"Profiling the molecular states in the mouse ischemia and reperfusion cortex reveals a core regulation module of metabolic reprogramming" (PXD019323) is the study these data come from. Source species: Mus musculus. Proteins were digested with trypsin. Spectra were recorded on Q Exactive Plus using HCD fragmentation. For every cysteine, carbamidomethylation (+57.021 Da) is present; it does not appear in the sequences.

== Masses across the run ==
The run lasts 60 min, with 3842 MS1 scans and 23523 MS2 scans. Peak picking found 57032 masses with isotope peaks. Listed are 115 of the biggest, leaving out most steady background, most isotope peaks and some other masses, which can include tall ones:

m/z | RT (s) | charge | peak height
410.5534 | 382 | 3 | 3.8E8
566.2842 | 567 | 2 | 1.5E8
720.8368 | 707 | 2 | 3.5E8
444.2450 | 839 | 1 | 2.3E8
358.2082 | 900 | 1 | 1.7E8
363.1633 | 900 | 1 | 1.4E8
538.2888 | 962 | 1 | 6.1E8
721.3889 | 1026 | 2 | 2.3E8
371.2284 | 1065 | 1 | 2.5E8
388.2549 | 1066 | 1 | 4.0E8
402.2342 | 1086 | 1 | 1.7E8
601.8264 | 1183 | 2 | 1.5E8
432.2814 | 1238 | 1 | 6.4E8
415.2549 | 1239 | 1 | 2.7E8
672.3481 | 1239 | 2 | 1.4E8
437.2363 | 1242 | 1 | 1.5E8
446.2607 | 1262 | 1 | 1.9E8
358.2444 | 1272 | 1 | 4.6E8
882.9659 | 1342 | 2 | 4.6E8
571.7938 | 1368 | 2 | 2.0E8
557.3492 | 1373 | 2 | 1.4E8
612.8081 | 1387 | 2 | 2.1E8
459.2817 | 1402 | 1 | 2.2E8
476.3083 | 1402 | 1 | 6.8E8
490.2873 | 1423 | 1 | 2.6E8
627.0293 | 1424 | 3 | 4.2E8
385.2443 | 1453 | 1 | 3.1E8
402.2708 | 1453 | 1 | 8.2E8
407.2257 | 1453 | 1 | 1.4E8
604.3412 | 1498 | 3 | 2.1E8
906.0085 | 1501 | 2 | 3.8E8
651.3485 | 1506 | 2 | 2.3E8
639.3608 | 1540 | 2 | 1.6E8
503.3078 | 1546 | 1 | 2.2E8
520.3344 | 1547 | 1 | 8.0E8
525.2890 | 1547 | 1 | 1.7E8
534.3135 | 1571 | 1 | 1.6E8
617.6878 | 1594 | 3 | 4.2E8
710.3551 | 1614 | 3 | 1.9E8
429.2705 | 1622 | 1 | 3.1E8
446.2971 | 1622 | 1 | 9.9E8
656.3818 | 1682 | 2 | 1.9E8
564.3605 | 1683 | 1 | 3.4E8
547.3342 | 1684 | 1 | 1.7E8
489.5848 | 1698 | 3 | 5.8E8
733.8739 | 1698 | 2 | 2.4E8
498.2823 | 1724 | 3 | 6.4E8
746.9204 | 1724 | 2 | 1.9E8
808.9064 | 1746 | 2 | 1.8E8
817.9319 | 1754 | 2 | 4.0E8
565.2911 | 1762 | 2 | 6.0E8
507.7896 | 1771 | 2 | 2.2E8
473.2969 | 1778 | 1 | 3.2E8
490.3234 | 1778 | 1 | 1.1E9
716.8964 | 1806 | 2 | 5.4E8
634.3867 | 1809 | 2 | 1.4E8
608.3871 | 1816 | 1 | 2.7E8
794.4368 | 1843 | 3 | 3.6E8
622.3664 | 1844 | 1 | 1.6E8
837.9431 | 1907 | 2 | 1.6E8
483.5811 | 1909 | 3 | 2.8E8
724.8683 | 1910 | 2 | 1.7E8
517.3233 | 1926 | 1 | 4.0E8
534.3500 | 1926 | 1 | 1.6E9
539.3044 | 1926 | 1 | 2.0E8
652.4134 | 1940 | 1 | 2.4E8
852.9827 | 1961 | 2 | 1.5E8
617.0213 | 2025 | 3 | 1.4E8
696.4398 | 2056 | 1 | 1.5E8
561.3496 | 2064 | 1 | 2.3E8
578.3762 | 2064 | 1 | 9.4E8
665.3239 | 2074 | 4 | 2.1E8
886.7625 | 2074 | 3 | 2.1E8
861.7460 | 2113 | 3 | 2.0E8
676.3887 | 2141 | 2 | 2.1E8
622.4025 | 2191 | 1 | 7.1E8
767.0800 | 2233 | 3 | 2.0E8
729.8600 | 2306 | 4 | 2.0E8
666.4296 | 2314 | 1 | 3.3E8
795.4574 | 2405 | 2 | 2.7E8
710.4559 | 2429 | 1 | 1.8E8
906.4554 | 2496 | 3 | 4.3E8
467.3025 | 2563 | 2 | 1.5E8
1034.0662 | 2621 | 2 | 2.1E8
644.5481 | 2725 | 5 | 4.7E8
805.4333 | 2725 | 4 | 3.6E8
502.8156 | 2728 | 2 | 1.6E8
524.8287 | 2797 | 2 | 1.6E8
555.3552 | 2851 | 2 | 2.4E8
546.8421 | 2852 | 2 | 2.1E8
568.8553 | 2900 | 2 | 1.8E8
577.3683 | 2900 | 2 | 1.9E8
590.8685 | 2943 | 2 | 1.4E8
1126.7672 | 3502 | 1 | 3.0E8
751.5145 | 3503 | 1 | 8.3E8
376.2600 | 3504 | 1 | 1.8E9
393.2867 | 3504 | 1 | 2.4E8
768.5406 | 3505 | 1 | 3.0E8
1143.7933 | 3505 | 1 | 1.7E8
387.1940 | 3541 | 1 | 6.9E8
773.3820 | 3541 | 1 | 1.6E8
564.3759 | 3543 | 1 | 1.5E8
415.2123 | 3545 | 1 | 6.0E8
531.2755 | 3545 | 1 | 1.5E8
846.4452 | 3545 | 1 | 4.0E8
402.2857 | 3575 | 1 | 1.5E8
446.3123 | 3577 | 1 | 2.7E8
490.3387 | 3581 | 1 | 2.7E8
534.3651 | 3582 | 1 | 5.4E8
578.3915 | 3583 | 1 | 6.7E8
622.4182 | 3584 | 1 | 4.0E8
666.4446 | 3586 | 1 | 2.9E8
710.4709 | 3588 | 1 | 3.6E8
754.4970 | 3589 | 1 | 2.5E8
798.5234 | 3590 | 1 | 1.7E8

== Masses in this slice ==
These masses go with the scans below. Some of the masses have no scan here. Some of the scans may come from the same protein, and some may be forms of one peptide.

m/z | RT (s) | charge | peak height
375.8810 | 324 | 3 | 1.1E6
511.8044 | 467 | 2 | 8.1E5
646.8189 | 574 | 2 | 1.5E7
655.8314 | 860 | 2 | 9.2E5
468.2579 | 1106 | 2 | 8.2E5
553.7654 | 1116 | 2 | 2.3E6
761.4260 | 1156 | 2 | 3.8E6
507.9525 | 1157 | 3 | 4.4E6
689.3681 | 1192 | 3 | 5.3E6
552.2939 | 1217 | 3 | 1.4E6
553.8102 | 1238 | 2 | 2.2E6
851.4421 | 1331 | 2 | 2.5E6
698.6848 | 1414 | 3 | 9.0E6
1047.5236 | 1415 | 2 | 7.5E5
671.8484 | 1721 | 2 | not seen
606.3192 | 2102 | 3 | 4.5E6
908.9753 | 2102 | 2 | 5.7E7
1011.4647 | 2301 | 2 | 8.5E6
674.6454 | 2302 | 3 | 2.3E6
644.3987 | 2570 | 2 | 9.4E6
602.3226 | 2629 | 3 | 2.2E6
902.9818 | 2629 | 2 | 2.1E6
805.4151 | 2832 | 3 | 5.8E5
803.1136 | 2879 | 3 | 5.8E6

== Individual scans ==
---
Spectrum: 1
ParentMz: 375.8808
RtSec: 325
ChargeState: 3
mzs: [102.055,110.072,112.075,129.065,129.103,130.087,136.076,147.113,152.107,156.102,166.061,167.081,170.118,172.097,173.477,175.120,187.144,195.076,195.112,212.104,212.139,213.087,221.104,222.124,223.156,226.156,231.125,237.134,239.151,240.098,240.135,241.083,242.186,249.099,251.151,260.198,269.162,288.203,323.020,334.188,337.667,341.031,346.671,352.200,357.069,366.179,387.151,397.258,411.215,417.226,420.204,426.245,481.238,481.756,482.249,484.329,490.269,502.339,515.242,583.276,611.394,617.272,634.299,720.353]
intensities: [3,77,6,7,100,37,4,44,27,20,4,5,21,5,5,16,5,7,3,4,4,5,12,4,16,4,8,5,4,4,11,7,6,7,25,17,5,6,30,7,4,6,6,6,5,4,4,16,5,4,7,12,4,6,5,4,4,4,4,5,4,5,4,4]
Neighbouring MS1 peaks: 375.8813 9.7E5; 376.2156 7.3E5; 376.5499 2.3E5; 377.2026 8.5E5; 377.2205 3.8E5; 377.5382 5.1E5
Shortlist:
  KQEEK[+86.0368]HLK - high
Labelled peaks:
147.113	y1
260.198	y2
397.258	y3
611.394	y4
515.242	b4
490.269	b7++
129.103	y1-H2O
130.087	y1-NH3
242.186	y2-H2O
239.151	b2-H2O
240.135	b2-NH3
481.756	b7-NH3++
387.151	int. QEE
102.055	immonium E
110.072	immonium H

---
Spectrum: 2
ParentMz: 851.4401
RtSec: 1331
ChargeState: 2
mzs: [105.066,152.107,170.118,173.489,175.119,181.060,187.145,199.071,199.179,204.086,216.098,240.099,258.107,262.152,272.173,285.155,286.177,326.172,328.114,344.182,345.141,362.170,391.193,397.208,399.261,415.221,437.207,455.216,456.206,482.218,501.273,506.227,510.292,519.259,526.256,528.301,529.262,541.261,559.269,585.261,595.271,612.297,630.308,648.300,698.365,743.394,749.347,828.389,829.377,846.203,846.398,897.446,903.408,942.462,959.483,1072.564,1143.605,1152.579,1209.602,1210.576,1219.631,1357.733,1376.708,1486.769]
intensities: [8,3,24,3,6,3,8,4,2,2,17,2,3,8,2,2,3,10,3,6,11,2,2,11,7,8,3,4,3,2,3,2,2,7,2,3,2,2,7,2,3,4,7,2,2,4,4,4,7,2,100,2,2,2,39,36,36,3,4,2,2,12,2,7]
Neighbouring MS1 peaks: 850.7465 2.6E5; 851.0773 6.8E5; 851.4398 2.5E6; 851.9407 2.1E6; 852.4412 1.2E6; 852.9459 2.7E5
Shortlist:
  SQEK[+86.0368]ALLPTEQESR - high
Labelled peaks:
175.119	y1
262.152	y2
391.193	y3
519.259	y4
648.300	y5
749.347	y6
846.398	y7
959.483	y8
1072.564	y9
1143.605	y10
1357.733	y11
1486.769	y12
216.098	b2
345.141	b3
559.269	b4
630.308	b5
743.394	b6
828.389	y7-H2O
829.377	y7-NH3
942.462	y8-NH3
199.071	b2-NH3
328.114	b3-NH3
541.261	b4-H2O
612.297	b5-H2O
240.099	int. QE-H2O
258.107	int. QE
286.177	int. K[+86.0368]A
326.172	int. EK[+86.0368]-H2O
344.182	int. EK[+86.0368]
397.208	int. EK[+86.0368]A-H2O
399.261	int. K[+86.0368]AL
415.221	int. EK[+86.0368]A
456.206	int. PTEQ
528.301	int. EK[+86.0368]AL

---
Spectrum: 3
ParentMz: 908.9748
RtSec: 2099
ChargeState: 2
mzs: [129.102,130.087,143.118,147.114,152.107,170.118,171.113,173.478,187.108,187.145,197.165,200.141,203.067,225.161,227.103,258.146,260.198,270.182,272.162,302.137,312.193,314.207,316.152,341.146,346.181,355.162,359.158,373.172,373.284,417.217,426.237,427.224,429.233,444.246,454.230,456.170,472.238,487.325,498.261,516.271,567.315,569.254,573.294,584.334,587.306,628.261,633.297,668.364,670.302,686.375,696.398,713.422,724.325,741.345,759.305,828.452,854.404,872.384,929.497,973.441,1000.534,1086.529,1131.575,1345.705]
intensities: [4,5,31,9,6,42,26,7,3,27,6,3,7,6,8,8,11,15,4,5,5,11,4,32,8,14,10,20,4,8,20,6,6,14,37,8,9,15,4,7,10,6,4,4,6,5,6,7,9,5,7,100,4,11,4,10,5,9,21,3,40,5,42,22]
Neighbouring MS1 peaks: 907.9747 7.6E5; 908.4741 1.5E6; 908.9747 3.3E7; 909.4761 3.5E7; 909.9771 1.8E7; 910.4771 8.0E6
Shortlist:
  GLSDVK[+86.0368]MATDPENIIK - high
Labelled peaks:
147.114	y1
260.198	y2
373.284	y3
487.325	y4
713.422	y6
828.452	y7
929.497	y8
1000.534	y9
1131.575	y10
1345.705	y11
171.113	b2
258.146	b3
373.172	b4
472.238	b5
686.375	b6
129.102	y1-H2O
130.087	y1-NH3
696.398	y6-NH3
355.162	b4-H2O
454.230	b5-H2O
668.364	b6-H2O
143.118	a2
444.246	a5
203.067	int. SD
227.103	int. PE
302.137	int. SDV
314.207	int. VK[+86.0368]
316.152	int. LSD
341.146	int. PEN
346.181	int. K[+86.0368]M
417.217	int. K[+86.0368]MA
429.233	int. DVK[+86.0368]
516.271	int. SDVK[+86.0368]
567.315	int. PENII

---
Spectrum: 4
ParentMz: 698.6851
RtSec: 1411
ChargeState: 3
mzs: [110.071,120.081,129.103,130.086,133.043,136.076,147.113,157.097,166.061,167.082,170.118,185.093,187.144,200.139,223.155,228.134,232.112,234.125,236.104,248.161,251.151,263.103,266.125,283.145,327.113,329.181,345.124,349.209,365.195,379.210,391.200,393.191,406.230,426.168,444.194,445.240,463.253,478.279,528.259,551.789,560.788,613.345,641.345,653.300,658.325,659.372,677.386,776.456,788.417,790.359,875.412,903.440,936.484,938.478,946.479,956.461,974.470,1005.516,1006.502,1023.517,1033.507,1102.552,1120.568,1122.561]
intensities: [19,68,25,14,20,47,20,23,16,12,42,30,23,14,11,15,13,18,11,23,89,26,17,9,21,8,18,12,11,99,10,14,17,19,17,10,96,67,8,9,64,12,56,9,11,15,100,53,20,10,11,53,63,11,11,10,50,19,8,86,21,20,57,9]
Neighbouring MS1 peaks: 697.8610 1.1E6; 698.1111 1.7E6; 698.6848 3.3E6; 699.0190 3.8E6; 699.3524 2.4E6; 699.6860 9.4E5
Shortlist:
  LHQVYFDAPSCVK[+86.0368]GGTTK - high
Labelled peaks:
147.113	y1
248.161	y2
349.209	y3
406.230	y4
463.253	y5
677.386	y6
776.456	y7
936.484	y8
1023.517	y9
1120.568	y10
560.788	y10++
251.151	b2
379.210	b3
478.279	b4
641.345	b5
788.417	b6
903.440	b7
974.470	b8
129.103	y1-H2O
130.086	y1-NH3
445.240	y5-H2O
659.372	y6-H2O
1102.552	y10-H2O
956.461	b8-H2O
223.155	a2
613.345	a5
946.479	a8
157.097	int. PS-CO
167.082	int. PS-H2O
185.093	int. PS
200.139	int. QV-CO
228.134	int. QV
263.103	int. FD
266.125	int. HQ
327.113	int. PSC-H2O
329.181	int. K[+86.0368]GG
345.124	int. PSC
365.195	int. HQV
391.200	int. QVY
426.168	int. YFD
444.194	int. PSCV
528.259	int. HQVY
658.325	int. PSCVK[+86.0368]
110.071	immonium H
120.081	immonium F
133.043	immonium C(cam)
136.076	immonium Y

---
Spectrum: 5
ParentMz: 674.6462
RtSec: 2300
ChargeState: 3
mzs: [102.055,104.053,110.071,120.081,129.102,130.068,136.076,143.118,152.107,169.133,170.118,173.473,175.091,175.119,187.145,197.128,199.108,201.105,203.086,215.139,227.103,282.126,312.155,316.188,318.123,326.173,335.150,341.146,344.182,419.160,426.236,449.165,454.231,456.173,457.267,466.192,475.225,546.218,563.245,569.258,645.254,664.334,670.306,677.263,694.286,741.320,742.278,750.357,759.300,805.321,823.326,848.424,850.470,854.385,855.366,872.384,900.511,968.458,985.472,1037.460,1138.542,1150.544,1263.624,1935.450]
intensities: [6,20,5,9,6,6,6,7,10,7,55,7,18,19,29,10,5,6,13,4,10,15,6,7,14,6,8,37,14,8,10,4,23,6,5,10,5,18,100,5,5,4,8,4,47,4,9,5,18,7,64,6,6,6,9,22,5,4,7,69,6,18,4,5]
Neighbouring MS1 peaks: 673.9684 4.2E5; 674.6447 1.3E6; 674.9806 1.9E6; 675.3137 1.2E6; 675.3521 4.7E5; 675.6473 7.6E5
Shortlist:
  MATDPENIIK[+86.0368]EMPMCR - high
Labelled peaks:
175.119	y1
335.150	y2
466.192	y3
563.245	y4
282.126	y4++
694.286	y5
823.326	y6
1037.460	y7
1150.544	y8
1263.624	y9
203.086	b2
419.160	b4
645.254	b6
759.300	b7
872.384	b8
985.472	b9
318.123	y2-NH3
449.165	y3-NH3
546.218	y4-NH3
677.263	y5-NH3
805.321	y6-H2O
742.278	b7-NH3
855.366	b8-NH3
175.091	a2
199.108	int. PE-CO
227.103	int. PE
316.188	int. K[+86.0368]E-CO
326.173	int. K[+86.0368]E-H2O
341.146	int. PEN
344.182	int. K[+86.0368]E
454.231	int. PENI
456.173	int. DPEN
457.267	int. IK[+86.0368]E
475.225	int. K[+86.0368]EM
102.055	immonium E
104.053	immonium M

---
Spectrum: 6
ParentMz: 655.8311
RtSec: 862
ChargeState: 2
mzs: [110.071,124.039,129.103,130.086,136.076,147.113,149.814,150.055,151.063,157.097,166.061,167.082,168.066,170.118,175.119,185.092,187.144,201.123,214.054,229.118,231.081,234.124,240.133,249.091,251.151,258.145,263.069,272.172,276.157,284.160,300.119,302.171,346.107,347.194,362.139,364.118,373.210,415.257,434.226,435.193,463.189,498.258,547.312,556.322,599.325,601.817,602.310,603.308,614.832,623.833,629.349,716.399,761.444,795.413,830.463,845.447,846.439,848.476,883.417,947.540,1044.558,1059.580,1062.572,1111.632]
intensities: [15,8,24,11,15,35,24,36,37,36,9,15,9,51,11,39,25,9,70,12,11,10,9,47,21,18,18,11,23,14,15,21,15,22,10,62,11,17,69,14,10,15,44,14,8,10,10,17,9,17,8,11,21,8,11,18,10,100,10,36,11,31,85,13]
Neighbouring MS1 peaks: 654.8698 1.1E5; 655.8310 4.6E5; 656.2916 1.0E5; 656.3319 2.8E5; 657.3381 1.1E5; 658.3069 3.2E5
Shortlist:
  TM[+15.9949]DVSK[+86.0368]LSAEK - high
Labelled peaks:
147.113	y1
276.157	y2
347.194	y3
434.226	y4
547.312	y5
761.444	y6
848.476	y7
947.540	y8
1062.572	y9
249.091	b2
364.118	b3
463.189	b4
129.103	y1-H2O
130.086	y1-NH3
258.145	y2-H2O
830.463	y7-H2O
1044.558	y9-H2O
185.092	b2-CH4SO
231.081	b2-H2O
300.119	b3-CH4SO
346.107	b3-H2O
435.193	a4
623.833	prec-CH4SO++
201.123	int. LS
263.069	int. M[+15.9949]D
284.160	int. SK[+86.0368]-H2O
302.171	int. SK[+86.0368]
362.139	int. M[+15.9949]DV
415.257	int. SK[+86.0368]L

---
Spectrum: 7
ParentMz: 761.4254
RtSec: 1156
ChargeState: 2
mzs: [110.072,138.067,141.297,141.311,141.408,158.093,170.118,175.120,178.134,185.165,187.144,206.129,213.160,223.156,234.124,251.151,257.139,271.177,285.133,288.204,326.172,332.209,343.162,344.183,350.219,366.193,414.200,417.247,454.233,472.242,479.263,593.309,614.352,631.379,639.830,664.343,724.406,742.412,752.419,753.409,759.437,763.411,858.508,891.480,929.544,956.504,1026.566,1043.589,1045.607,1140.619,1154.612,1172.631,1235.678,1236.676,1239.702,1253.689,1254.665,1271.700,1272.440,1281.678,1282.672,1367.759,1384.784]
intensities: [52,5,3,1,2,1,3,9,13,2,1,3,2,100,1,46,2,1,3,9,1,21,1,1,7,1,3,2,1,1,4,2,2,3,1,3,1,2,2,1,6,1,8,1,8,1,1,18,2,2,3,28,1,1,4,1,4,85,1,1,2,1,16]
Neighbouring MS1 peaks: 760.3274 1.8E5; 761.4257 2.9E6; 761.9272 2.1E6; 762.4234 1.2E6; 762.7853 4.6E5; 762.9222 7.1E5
Shortlist:
  HIVENAVQK[+86.0368]ELR - high
Labelled peaks:
175.120	y1
288.204	y2
417.247	y3
631.379	y4
759.437	y5
858.508	y6
929.544	y7
1043.589	y8
1172.631	y9
1271.700	y10
1384.784	y11
251.151	b2
350.219	b3
479.263	b4
593.309	b5
664.343	b6
763.411	b7
891.480	b8
158.093	y1-NH3
271.177	y2-NH3
614.352	y4-NH3
742.412	y5-NH3
1026.566	y8-NH3
1154.612	y9-H2O
1253.689	y10-H2O
1254.665	y10-NH3
1367.759	y11-NH3
332.209	b3-H2O
223.156	a2
752.419	prec-H2O++
185.165	int. IV-CO
213.160	int. IV
326.172	int. K[+86.0368]E-H2O
343.162	int. VEN
344.183	int. K[+86.0368]E
414.200	int. VENA
454.233	int. QK[+86.0368]E-H2O
472.242	int. QK[+86.0368]E
110.072	immonium H

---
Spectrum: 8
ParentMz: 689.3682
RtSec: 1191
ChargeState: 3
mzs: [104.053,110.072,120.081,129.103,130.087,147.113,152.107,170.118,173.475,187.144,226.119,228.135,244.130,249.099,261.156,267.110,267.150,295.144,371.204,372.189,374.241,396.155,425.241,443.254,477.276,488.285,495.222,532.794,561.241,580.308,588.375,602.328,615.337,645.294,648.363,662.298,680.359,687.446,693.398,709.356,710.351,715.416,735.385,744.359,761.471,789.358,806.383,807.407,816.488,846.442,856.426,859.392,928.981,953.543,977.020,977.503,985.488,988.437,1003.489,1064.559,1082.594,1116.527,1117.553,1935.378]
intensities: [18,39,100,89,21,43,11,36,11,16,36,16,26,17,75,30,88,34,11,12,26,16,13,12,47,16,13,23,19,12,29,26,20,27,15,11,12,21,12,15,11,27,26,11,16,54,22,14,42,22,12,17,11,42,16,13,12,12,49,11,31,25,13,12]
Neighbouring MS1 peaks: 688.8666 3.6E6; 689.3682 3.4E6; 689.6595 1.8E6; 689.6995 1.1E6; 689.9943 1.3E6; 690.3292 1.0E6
Shortlist: unidentified

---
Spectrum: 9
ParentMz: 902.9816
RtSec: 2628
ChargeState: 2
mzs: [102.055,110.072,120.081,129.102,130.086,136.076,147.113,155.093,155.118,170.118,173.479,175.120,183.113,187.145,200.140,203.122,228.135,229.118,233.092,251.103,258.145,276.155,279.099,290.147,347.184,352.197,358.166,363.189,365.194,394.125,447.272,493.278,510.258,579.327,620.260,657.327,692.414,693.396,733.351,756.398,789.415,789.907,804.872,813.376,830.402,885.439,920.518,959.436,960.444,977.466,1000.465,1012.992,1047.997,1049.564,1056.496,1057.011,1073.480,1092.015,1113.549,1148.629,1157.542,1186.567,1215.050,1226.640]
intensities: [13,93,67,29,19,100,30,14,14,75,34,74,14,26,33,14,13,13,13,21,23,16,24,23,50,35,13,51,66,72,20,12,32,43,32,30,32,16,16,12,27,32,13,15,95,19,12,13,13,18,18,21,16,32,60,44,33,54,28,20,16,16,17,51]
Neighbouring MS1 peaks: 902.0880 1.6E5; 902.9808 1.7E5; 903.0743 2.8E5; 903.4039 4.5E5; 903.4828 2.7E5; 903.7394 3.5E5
Shortlist:
  NIHK[+86.0368]LLDEVFFSEK - high
Labelled peaks:
147.113	y1
276.155	y2
363.189	y3
510.258	y4
657.327	y5
756.398	y6
885.439	y7
1000.465	y8
1113.549	y9
1226.640	y10
789.415	y12++
228.135	b2
365.194	b3
579.327	b4
692.414	b5
920.518	b7
1049.564	b8
1148.629	b9
129.102	y1-H2O
130.086	y1-NH3
258.145	y2-H2O
347.184	b3-H2O
200.140	a2
229.118	int. LD
352.197	int. HK[+86.0368]
102.055	immonium E
110.072	immonium H
120.081	immonium F

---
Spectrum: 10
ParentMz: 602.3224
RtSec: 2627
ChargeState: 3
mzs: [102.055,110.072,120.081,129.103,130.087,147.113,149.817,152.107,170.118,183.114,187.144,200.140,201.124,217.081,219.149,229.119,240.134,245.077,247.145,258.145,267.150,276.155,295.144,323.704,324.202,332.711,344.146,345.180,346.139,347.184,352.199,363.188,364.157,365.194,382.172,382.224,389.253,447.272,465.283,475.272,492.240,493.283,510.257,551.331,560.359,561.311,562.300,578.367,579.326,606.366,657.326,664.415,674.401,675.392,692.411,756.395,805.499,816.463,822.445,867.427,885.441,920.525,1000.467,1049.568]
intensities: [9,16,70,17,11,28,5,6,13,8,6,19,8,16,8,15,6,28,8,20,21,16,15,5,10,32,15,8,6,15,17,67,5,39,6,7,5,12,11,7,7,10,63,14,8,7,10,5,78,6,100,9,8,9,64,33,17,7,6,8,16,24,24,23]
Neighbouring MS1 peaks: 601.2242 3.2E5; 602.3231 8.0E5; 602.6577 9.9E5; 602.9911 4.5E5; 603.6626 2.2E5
The same neutral mass as scan 9, at another charge and at about the same time. The peaks in common include scan 9's y1, y2, y3, y4, y5, y6, y7 and y8.
Shortlist:
  NIHK[+86.0368]LLDEVFFSEK - high
Labelled peaks:
147.113	y1
276.155	y2
363.188	y3
510.257	y4
657.326	y5
756.395	y6
885.441	y7
1000.467	y8
365.194	b3
579.326	b4
692.411	b5
805.499	b6
920.525	b7
1049.568	b8
129.103	y1-H2O
130.087	y1-NH3
258.145	y2-H2O
345.180	y3-H2O
867.427	y7-H2O
347.184	b3-H2O
561.311	b4-H2O
562.300	b4-NH3
674.401	b5-H2O
200.140	a2
551.331	a4
664.415	a5
201.124	int. LD-CO
217.081	int. SE
219.149	int. VF-CO
229.119	int. LD
245.077	int. DE
247.145	int. VF
267.150	int. FF-CO
295.144	int. FF
324.202	int. HK[+86.0368]-CO
344.146	int. DEV
352.199	int. HK[+86.0368]
465.283	int. IHK[+86.0368]
578.367	int. IHK[+86.0368]L
102.055	immonium E
110.072	immonium H
120.081	immonium F

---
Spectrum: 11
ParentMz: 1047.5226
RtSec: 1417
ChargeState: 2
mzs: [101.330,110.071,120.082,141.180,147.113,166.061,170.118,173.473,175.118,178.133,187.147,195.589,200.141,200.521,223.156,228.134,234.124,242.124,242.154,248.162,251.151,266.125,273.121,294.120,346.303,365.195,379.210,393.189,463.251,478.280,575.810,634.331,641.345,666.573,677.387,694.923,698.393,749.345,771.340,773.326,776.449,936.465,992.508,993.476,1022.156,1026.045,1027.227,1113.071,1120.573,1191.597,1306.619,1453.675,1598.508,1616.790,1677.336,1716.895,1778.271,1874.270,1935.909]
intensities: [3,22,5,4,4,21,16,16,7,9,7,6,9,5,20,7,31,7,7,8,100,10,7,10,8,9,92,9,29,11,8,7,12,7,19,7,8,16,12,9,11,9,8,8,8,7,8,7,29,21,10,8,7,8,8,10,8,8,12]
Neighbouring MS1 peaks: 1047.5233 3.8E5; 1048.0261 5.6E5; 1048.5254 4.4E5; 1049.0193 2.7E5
The same neutral mass as scan 4, in a different charge state and at about the same time. Recurring here: that scan's b5, y1, y2, y5, y6, y7, y8 and y10.
Shortlist:
  LHQVYFDAPSCVK[+86.0368]GGTTK - high
Labelled peaks:
147.113	y1
248.162	y2
463.251	y5
677.387	y6
776.449	y7
936.465	y8
1120.573	y10
1191.597	y11
1306.619	y12
1453.675	y13
1616.790	y14
251.151	b2
379.210	b3
478.280	b4
641.345	b5
223.156	a2
200.141	int. QV-CO
228.134	int. QV
266.125	int. HQ
365.195	int. HQV
110.071	immonium H
120.082	immonium F

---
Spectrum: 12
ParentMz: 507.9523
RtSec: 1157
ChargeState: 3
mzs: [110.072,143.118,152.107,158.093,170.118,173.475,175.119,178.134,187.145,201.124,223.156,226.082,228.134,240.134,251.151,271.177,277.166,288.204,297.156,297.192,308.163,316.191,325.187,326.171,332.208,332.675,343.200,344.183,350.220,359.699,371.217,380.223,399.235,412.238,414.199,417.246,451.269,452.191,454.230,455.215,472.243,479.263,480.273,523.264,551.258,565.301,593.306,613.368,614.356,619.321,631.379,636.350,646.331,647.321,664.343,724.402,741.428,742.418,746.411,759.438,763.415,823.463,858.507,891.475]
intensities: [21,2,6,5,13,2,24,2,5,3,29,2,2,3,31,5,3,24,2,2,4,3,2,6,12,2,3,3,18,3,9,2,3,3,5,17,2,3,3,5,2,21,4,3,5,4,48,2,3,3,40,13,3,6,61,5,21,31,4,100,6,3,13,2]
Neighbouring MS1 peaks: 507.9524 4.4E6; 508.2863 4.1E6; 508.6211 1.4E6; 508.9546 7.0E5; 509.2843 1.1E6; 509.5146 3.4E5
The same neutral mass as scan 7, at another charge and at about the same time. The peaks in common include that scan's b7, b8, y1, y2, y3, y4, y5 and y6.
Shortlist:
  HIVENAVQK[+86.0368]ELR - high
Labelled peaks:
175.119	y1
288.204	y2
417.246	y3
631.379	y4
316.191	y4++
759.438	y5
380.223	y5++
858.507	y6
636.350	y10++
251.151	b2
350.220	b3
479.263	b4
240.134	b4++
593.306	b5
297.156	b5++
664.343	b6
332.675	b6++
763.415	b7
891.475	b8
158.093	y1-NH3
271.177	y2-NH3
399.235	y3-H2O
613.368	y4-H2O
614.356	y4-NH3
741.428	y5-H2O
742.418	y5-NH3
371.217	y5-H2O++
332.208	b3-H2O
646.331	b6-H2O
647.321	b6-NH3
223.156	a2
451.269	a4
228.134	int. VQ
326.171	int. K[+86.0368]E-H2O
343.200	int. QK[+86.0368]
344.183	int. K[+86.0368]E
414.199	int. VENA
454.230	int. QK[+86.0368]E-H2O
472.243	int. QK[+86.0368]E
110.072	immonium H

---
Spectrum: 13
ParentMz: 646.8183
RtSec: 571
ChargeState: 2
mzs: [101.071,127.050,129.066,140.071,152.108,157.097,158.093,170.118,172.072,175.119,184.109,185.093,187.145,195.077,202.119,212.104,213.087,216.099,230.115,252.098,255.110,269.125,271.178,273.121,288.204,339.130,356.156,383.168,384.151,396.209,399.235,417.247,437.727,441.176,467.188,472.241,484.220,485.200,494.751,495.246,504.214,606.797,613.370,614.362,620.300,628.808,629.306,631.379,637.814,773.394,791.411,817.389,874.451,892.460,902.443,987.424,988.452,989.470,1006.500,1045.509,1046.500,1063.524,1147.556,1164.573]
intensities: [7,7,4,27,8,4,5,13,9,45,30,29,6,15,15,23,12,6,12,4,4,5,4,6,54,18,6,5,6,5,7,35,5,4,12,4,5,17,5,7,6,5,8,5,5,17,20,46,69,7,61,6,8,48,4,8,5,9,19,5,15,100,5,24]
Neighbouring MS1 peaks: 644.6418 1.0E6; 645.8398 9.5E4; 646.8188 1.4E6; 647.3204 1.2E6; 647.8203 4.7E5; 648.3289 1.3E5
Shortlist:
  QTGNTCK[+86.0368]ELR - high
Labelled peaks:
175.119	y1
288.204	y2
417.247	y3
631.379	y4
791.411	y5
396.209	y5++
892.460	y6
1006.500	y7
1063.524	y8
1164.573	y9
230.115	b2
158.093	y1-NH3
271.178	y2-NH3
399.235	y3-H2O
613.370	y4-H2O
773.394	y5-H2O
874.451	y6-H2O
437.727	y6-H2O++
989.470	y7-NH3
494.751	y7-H2O++
495.246	y7-NH3++
1045.509	y8-H2O
1046.500	y8-NH3
212.104	b2-H2O
213.087	b2-NH3
269.125	b3-H2O
383.168	b4-H2O
384.151	b4-NH3
484.220	b5-H2O
485.200	b5-NH3
987.424	b8-H2O
101.071	a1
202.119	a2
637.814	prec-H2O++
172.072	int. GN
216.099	int. NT
255.110	int. TGN-H2O
273.121	int. TGN
504.214	int. CK[+86.0368]E

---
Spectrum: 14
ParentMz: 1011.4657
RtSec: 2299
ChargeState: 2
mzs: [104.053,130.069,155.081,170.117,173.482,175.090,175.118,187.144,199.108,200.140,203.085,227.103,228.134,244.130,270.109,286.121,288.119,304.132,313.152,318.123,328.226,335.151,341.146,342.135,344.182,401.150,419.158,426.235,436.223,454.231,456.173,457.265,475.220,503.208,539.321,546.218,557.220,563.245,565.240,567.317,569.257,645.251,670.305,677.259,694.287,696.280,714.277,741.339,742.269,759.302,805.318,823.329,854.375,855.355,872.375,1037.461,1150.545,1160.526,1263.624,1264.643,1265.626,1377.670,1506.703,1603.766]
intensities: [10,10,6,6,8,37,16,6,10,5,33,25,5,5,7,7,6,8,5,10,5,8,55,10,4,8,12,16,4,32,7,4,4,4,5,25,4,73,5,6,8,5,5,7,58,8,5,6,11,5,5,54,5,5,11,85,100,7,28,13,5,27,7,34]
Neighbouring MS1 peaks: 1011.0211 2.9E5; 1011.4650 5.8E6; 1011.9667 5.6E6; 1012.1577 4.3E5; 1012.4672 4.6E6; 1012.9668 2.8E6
The same neutral mass as scan 5, in a different charge state and at about the same time. Shared peaks include scan 5's y1, y2, y4, y5, y6, y7, y8 and y9.
Shortlist:
  MATDPENIIK[+86.0368]EMPMCR - high
Labelled peaks:
175.118	y1
335.151	y2
563.245	y4
694.287	y5
823.329	y6
1037.461	y7
1150.545	y8
1263.624	y9
1377.670	y10
1506.703	y11
1603.766	y12
203.085	b2
304.132	b3
419.158	b4
645.251	b6
759.302	b7
872.375	b8
318.123	y2-NH3
546.218	y4-NH3
677.259	y5-NH3
805.318	y6-H2O
286.121	b3-H2O
401.150	b4-H2O
742.269	b7-NH3
854.375	b8-H2O
855.355	b8-NH3
175.090	a2
199.108	int. PE-CO
200.140	int. NI-CO
227.103	int. PE
228.134	int. NI
270.109	int. ATD-H2O
288.119	int. ATD
328.226	int. IK[+86.0368]
341.146	int. PEN
344.182	int. K[+86.0368]E
454.231	int. PENI
456.173	int. DPEN
457.265	int. IK[+86.0368]E
475.220	int. K[+86.0368]EM
567.317	int. PENII
104.053	immonium M

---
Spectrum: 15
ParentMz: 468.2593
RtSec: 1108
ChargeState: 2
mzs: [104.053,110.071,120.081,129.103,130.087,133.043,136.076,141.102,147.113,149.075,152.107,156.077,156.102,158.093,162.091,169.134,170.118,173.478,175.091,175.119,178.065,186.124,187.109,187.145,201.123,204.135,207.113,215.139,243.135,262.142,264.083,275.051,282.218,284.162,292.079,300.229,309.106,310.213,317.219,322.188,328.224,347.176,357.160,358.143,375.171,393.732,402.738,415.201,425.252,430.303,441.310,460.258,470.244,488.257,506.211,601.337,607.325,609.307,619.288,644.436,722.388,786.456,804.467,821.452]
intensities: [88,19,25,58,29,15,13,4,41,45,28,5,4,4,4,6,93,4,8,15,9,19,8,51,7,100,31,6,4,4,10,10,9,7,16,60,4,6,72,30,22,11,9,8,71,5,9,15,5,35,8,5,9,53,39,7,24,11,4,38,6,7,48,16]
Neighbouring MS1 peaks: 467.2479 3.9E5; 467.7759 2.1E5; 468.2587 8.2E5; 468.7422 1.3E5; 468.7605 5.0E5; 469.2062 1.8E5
Shortlist:
  MCK[+86.0368]ILGK - high
Labelled peaks:
147.113	y1
204.135	y2
317.219	y3
430.303	y4
644.436	y5
804.467	y6
402.738	y6++
292.079	b2
506.211	b3
129.103	y1-H2O
130.087	y1-NH3
186.124	y2-H2O
187.109	y2-NH3
264.083	a2
441.310	int. K[+86.0368]IL
488.257	int. CK[+86.0368]I
601.337	int. CK[+86.0368]IL
104.053	immonium M
133.043	immonium C(cam)

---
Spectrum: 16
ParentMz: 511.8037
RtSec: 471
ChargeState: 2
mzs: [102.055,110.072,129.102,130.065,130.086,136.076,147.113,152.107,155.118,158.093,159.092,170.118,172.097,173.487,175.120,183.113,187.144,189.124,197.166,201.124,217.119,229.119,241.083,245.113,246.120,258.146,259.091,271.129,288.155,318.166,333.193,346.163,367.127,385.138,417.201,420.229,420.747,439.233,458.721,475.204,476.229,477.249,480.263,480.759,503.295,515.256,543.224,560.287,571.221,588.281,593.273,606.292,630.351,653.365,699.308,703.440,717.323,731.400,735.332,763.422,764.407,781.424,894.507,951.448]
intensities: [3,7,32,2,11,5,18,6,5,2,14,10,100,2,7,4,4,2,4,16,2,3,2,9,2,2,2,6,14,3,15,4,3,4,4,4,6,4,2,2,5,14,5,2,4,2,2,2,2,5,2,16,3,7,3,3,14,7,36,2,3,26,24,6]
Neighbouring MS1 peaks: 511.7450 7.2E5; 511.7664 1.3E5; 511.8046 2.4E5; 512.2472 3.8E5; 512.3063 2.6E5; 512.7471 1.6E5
Shortlist:
  KLQK[+86.0368]TYR - high
Labelled peaks:
175.120	y1
439.233	y3
653.365	y4
781.424	y5
894.507	y6
158.093	y1-NH3
503.295	prec-NH3++
136.076	immonium Y

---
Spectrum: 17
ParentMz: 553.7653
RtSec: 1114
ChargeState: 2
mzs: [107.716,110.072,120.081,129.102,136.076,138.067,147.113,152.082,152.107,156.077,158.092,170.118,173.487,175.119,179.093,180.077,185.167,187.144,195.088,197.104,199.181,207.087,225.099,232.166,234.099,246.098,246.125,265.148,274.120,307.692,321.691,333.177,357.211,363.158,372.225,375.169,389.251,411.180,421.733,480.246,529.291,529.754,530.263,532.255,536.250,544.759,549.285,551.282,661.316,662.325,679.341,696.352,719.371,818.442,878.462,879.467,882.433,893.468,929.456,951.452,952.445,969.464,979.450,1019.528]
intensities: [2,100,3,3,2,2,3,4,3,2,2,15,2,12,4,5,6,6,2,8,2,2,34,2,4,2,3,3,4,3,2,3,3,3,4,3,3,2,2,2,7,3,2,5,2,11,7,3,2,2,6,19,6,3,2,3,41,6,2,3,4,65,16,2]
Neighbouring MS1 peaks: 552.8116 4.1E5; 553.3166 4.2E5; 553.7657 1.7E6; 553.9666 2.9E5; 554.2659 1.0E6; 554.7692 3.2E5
Shortlist:
  HSWFCK[+86.0368]R - high
Labelled peaks:
175.119	y1
389.251	y2
549.285	y3
696.352	y4
882.433	y5
969.464	y6
225.099	b2
411.180	b3
158.092	y1-NH3
372.225	y2-NH3
532.255	y3-NH3
951.452	y6-H2O
952.445	y6-NH3
207.087	b2-H2O
197.104	a2
544.759	prec-H2O++
246.125	int. SW-CO
274.120	int. SW
375.169	int. CK[+86.0368]
110.072	immonium H
120.081	immonium F

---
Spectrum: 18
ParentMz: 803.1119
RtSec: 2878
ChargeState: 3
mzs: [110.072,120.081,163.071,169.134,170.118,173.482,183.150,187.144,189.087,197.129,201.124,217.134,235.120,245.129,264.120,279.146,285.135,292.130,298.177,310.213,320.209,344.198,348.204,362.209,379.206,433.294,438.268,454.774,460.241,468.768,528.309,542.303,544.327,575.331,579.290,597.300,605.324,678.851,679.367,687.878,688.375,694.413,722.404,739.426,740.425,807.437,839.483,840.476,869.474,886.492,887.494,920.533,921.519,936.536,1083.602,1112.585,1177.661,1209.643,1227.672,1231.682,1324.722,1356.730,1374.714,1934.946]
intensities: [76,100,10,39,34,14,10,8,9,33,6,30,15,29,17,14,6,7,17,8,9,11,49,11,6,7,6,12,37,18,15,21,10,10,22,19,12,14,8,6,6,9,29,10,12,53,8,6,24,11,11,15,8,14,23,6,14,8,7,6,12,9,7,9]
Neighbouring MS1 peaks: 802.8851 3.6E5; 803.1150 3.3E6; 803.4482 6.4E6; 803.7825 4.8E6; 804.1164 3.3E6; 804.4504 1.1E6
Shortlist:
  FPVIQHFK[+86.0368]FGSLLPIHPVTSG - high
Labelled peaks:
163.071	y2
264.120	y3
460.241	y5
597.300	y6
807.437	y8
920.533	y9
1177.661	y12
1324.722	y13
245.129	b2
344.198	b3
722.404	b6
869.474	b7
1083.602	b8
542.303	b8++
1374.714	b11
579.290	y6-H2O
1356.730	b11-H2O
678.851	b11-H2O++
840.476	b14-H2O++
217.134	a2
169.134	int. PV-CO
189.087	int. TS
197.129	int. PV
201.124	int. SL
235.120	int. HP
285.135	int. HF
292.130	int. FGS
298.177	int. PVT
310.213	int. PVI
348.204	int. PIH
362.209	int. FK[+86.0368]
544.327	int. PIHPV
575.331	int. PVIQH
110.072	immonium H
120.081	immonium F

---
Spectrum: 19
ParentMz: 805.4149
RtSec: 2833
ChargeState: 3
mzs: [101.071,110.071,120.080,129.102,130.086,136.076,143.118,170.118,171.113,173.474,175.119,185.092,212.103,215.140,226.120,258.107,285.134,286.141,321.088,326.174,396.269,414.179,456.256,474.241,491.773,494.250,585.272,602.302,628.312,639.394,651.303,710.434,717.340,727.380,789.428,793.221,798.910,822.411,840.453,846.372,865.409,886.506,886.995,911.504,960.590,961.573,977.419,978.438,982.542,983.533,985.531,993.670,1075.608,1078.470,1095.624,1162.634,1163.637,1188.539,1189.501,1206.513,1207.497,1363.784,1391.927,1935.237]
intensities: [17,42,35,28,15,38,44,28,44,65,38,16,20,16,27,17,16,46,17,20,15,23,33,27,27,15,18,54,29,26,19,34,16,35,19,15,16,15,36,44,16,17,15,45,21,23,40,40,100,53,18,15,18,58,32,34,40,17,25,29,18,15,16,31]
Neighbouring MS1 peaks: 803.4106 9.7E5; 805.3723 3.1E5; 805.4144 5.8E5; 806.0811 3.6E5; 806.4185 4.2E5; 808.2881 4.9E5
Shortlist:
  FHEK[+86.0368]VIAALLQTMEDQGNQR - high
Labelled peaks:
175.119	y1
474.241	y4
602.302	y5
717.340	y6
846.372	y7
977.419	y8
1078.470	y9
1206.513	y10
285.134	b2
414.179	b3
628.312	b4
727.380	b5
840.453	b6
911.504	b7
456.256	b7++
982.542	b8
491.773	b8++
1095.624	b9
585.272	y5-NH3
1189.501	y10-NH3
651.303	y11-H2O++
101.071	immonium Q
110.071	immonium H
120.080	immonium F

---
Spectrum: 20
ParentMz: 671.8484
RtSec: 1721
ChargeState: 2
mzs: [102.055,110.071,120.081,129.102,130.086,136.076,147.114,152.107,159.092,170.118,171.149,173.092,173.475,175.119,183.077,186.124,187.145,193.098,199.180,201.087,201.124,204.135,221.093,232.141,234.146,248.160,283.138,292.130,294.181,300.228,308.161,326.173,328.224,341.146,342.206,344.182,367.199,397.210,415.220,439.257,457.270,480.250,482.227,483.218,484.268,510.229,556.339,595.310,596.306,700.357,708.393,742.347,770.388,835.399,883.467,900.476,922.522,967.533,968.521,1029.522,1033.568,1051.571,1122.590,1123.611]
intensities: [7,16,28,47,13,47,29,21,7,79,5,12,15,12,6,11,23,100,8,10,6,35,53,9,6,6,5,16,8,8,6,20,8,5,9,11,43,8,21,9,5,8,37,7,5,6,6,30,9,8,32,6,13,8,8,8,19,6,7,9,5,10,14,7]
Shortlist:
  GYAEK[+86.0368]LIDYGK - high
Labelled peaks:
147.114	y1
204.135	y2
367.199	y3
482.227	y4
595.310	y5
708.393	y6
922.522	y7
1051.571	y8
221.093	b2
292.130	b3
129.102	y1-H2O
130.086	y1-NH3
186.124	y2-H2O
1033.568	y8-H2O
193.098	a2
173.092	int. AE-CO
183.077	int. AE-H2O
201.087	int. AE
300.228	int. K[+86.0368]L-CO
326.173	int. EK[+86.0368]-H2O
328.224	int. K[+86.0368]L
342.206	int. LID
344.182	int. EK[+86.0368]
397.210	int. AEK[+86.0368]-H2O
415.220	int. AEK[+86.0368]
439.257	int. EK[+86.0368]L-H2O
457.270	int. EK[+86.0368]L
556.339	int. K[+86.0368]LID
102.055	immonium E
136.076	immonium Y

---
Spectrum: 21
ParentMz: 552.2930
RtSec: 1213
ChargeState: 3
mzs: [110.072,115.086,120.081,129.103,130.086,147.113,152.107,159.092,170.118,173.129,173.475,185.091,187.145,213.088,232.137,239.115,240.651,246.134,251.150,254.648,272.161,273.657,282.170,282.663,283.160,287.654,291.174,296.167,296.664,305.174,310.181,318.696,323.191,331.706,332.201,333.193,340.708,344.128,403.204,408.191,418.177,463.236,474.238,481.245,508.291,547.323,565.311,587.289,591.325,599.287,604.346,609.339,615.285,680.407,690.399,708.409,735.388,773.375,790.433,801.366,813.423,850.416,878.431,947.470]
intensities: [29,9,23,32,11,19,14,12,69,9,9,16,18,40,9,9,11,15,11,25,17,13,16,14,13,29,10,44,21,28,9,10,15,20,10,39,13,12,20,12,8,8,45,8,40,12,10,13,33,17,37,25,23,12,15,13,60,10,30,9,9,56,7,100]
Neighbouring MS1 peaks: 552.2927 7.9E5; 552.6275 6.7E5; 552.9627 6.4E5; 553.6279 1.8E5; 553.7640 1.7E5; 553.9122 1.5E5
Shortlist:
  KEIHTVPDMGK[+86.0368]WK - high
Labelled peaks:
147.113	y1
333.193	y2
547.323	y3
604.346	y4
735.388	y5
850.416	y6
947.470	y7
474.238	y7++
508.291	b4
254.648	b4++
609.339	b5
305.174	b5++
708.409	b6
129.103	y1-H2O
130.086	y1-NH3
246.134	b4-NH3++
591.325	b5-H2O
296.167	b5-H2O++
690.399	b6-H2O
680.407	a6
185.091	int. PD-CO
213.088	int. PD
239.115	int. HT
251.150	int. IH
272.161	int. GK[+86.0368]
344.128	int. PDM
403.204	int. MGK[+86.0368]
481.245	int. EIHT
615.285	int. PDMGK[+86.0368]
801.366	int. PDMGK[+86.0368]W
110.072	immonium H
159.092	immonium W

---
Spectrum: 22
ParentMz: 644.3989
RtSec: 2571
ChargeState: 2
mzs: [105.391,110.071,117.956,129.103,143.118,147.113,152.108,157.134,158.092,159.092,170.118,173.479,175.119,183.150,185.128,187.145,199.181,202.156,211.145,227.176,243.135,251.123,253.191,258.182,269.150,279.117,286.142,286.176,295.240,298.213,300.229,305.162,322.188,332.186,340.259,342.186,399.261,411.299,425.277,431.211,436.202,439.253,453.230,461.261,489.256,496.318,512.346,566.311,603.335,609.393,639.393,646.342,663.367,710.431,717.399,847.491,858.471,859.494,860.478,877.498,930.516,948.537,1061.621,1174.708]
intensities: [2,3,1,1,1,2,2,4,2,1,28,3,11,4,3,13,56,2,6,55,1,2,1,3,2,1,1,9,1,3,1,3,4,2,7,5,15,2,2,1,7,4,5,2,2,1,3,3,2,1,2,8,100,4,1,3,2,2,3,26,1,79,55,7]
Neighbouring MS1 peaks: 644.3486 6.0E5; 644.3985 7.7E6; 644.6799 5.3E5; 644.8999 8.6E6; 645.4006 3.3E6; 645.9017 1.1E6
Shortlist:
  ILIAK[+86.0368]PIMFR - high
Labelled peaks:
175.119	y1
322.188	y2
453.230	y3
566.311	y4
663.367	y5
332.186	y5++
877.498	y6
439.253	y6++
948.537	y7
1061.621	y8
1174.708	y9
227.176	b2
340.259	b3
411.299	b4
158.092	y1-NH3
305.162	y2-NH3
436.202	y3-NH3
646.342	y5-NH3
860.478	y6-NH3
199.181	a2
157.134	int. IA-CO
183.150	int. PI-CO
185.128	int. IA
211.145	int. PI
251.123	int. MF-CO
258.182	int. AK[+86.0368]-CO
279.117	int. MF
286.176	int. AK[+86.0368]
298.213	int. LIA
342.186	int. PIM
399.261	int. IAK[+86.0368]
425.277	int. K[+86.0368]PI
489.256	int. PIMF
496.318	int. IAK[+86.0368]P
512.346	int. LIAK[+86.0368]

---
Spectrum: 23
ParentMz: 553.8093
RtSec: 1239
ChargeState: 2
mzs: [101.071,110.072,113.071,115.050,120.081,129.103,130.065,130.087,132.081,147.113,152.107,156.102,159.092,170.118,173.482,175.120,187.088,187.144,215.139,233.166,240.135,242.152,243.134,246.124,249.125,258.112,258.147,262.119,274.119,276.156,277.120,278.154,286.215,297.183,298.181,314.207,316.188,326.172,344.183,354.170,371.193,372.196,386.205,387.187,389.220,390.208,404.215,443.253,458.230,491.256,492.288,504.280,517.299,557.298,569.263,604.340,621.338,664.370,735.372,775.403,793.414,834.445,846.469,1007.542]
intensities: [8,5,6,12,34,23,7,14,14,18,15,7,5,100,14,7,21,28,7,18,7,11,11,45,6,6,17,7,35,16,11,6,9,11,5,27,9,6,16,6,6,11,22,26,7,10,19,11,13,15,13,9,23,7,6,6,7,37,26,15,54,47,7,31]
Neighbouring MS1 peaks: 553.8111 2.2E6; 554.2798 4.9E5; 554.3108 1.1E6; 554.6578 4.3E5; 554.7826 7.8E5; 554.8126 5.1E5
Shortlist:
  VK[+86.0368]EFLQEK - high
Labelled peaks:
147.113	y1
276.156	y2
404.215	y3
517.299	y4
664.370	y5
793.414	y6
1007.542	y7
504.280	y7++
314.207	b2
443.253	b3
129.103	y1-H2O
130.087	y1-NH3
258.147	y2-H2O
386.205	y3-H2O
387.187	y3-NH3
775.403	y6-H2O
297.183	b2-NH3
286.215	a2
371.193	int. LQE
389.220	int. FLQ
604.340	int. K[+86.0368]EFL
101.071	immonium Q
120.081	immonium F

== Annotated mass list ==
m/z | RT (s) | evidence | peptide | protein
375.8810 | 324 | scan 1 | KQEEK[+86.0368]HLK | Agfg1
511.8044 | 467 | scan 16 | KLQK[+86.0368]TYR | Ptpa
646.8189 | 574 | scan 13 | QTGNTCK[+86.0368]ELR | Syp
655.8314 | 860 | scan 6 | TM[+15.9949]DVSK[+86.0368]LSAEK | Psma4
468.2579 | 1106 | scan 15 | MCK[+86.0368]ILGK | Ipo5 (or a close relative)
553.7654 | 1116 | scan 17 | HSWFCK[+86.0368]R | Phf24
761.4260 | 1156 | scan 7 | HIVENAVQK[+86.0368]ELR | Ipo5
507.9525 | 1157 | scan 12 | HIVENAVQK[+86.0368]ELR | Ipo5
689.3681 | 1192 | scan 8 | unknown | -
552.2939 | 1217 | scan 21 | KEIHTVPDMGK[+86.0368]WK | Ptpa
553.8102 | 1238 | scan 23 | VK[+86.0368]EFLQEK | Agfg1 (or a close relative)
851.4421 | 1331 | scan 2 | SQEK[+86.0368]ALLPTEQESR | Phf24
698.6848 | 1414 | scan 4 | LHQVYFDAPSCVK[+86.0368]GGTTK | Syp
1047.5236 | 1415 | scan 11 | LHQVYFDAPSCVK[+86.0368]GGTTK | Syp
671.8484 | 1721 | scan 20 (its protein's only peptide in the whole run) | GYAEK[+86.0368]LIDYGK | Mrpl17 (rests on one peptide)
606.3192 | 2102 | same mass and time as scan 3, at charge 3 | GLSDVK[+86.0368]MATDPENIIK | Syp
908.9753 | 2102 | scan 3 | GLSDVK[+86.0368]MATDPENIIK | Syp
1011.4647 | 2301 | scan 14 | MATDPENIIK[+86.0368]EMPMCR | Syp
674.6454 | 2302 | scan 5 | MATDPENIIK[+86.0368]EMPMCR | Syp
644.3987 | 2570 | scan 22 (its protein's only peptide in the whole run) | ILIAK[+86.0368]PIMFR | G3bp2 (rests on one peptide)
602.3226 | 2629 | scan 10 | NIHK[+86.0368]LLDEVFFSEK | Psma4
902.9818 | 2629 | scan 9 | NIHK[+86.0368]LLDEVFFSEK | Psma4
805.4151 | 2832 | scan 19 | FHEK[+86.0368]VIAALLQTMEDQGNQR | Ipo5
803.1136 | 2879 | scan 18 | FPVIQHFK[+86.0368]FGSLLPIHPVTSG | Ptpa

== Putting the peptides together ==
- Scans 1 and 23: 2 peptides of Arf-GAP domain and FG repeat-containing protein 1 (Agfg1, Q8K2K6). These scans cover residues 8-15 and 113-120 of its 561 residues. 1 of the peptides could also come from a close relative.
- Scans 2 and 17: 2 peptides of PHD finger protein 24 (Phf24, Q80TL4). These scans cover residues 321-327 and 356-369 of its 400 residues.
- Scans 3, 4, 5, 11, 13 and 14: 4 peptides of Synaptophysin (Syp, Q62277). These scans cover residues 77-94 and 164-195 of its 314 residues.
- Scans 6, 9 and 10: 2 peptides of Proteasome subunit alpha type-4 (Psma4, Q9R1P0). These scans cover residues 51-64 and 200-210 of its 261 residues.
- Scans 7, 12, 15 and 19: 3 peptides of Importin-5 (Ipo5, Q8BKC5). These scans cover residues 438-457, 540-551 and 611-617 of its 1097 residues. 1 of the peptides could also come from a close relative.
- Scans 16, 18 and 21: 3 peptides of Serine/threonine-protein phosphatase 2A activator (Ptpa, P58389). These scans cover residues 28-40, 194-200 and 303-323 of its 323 residues.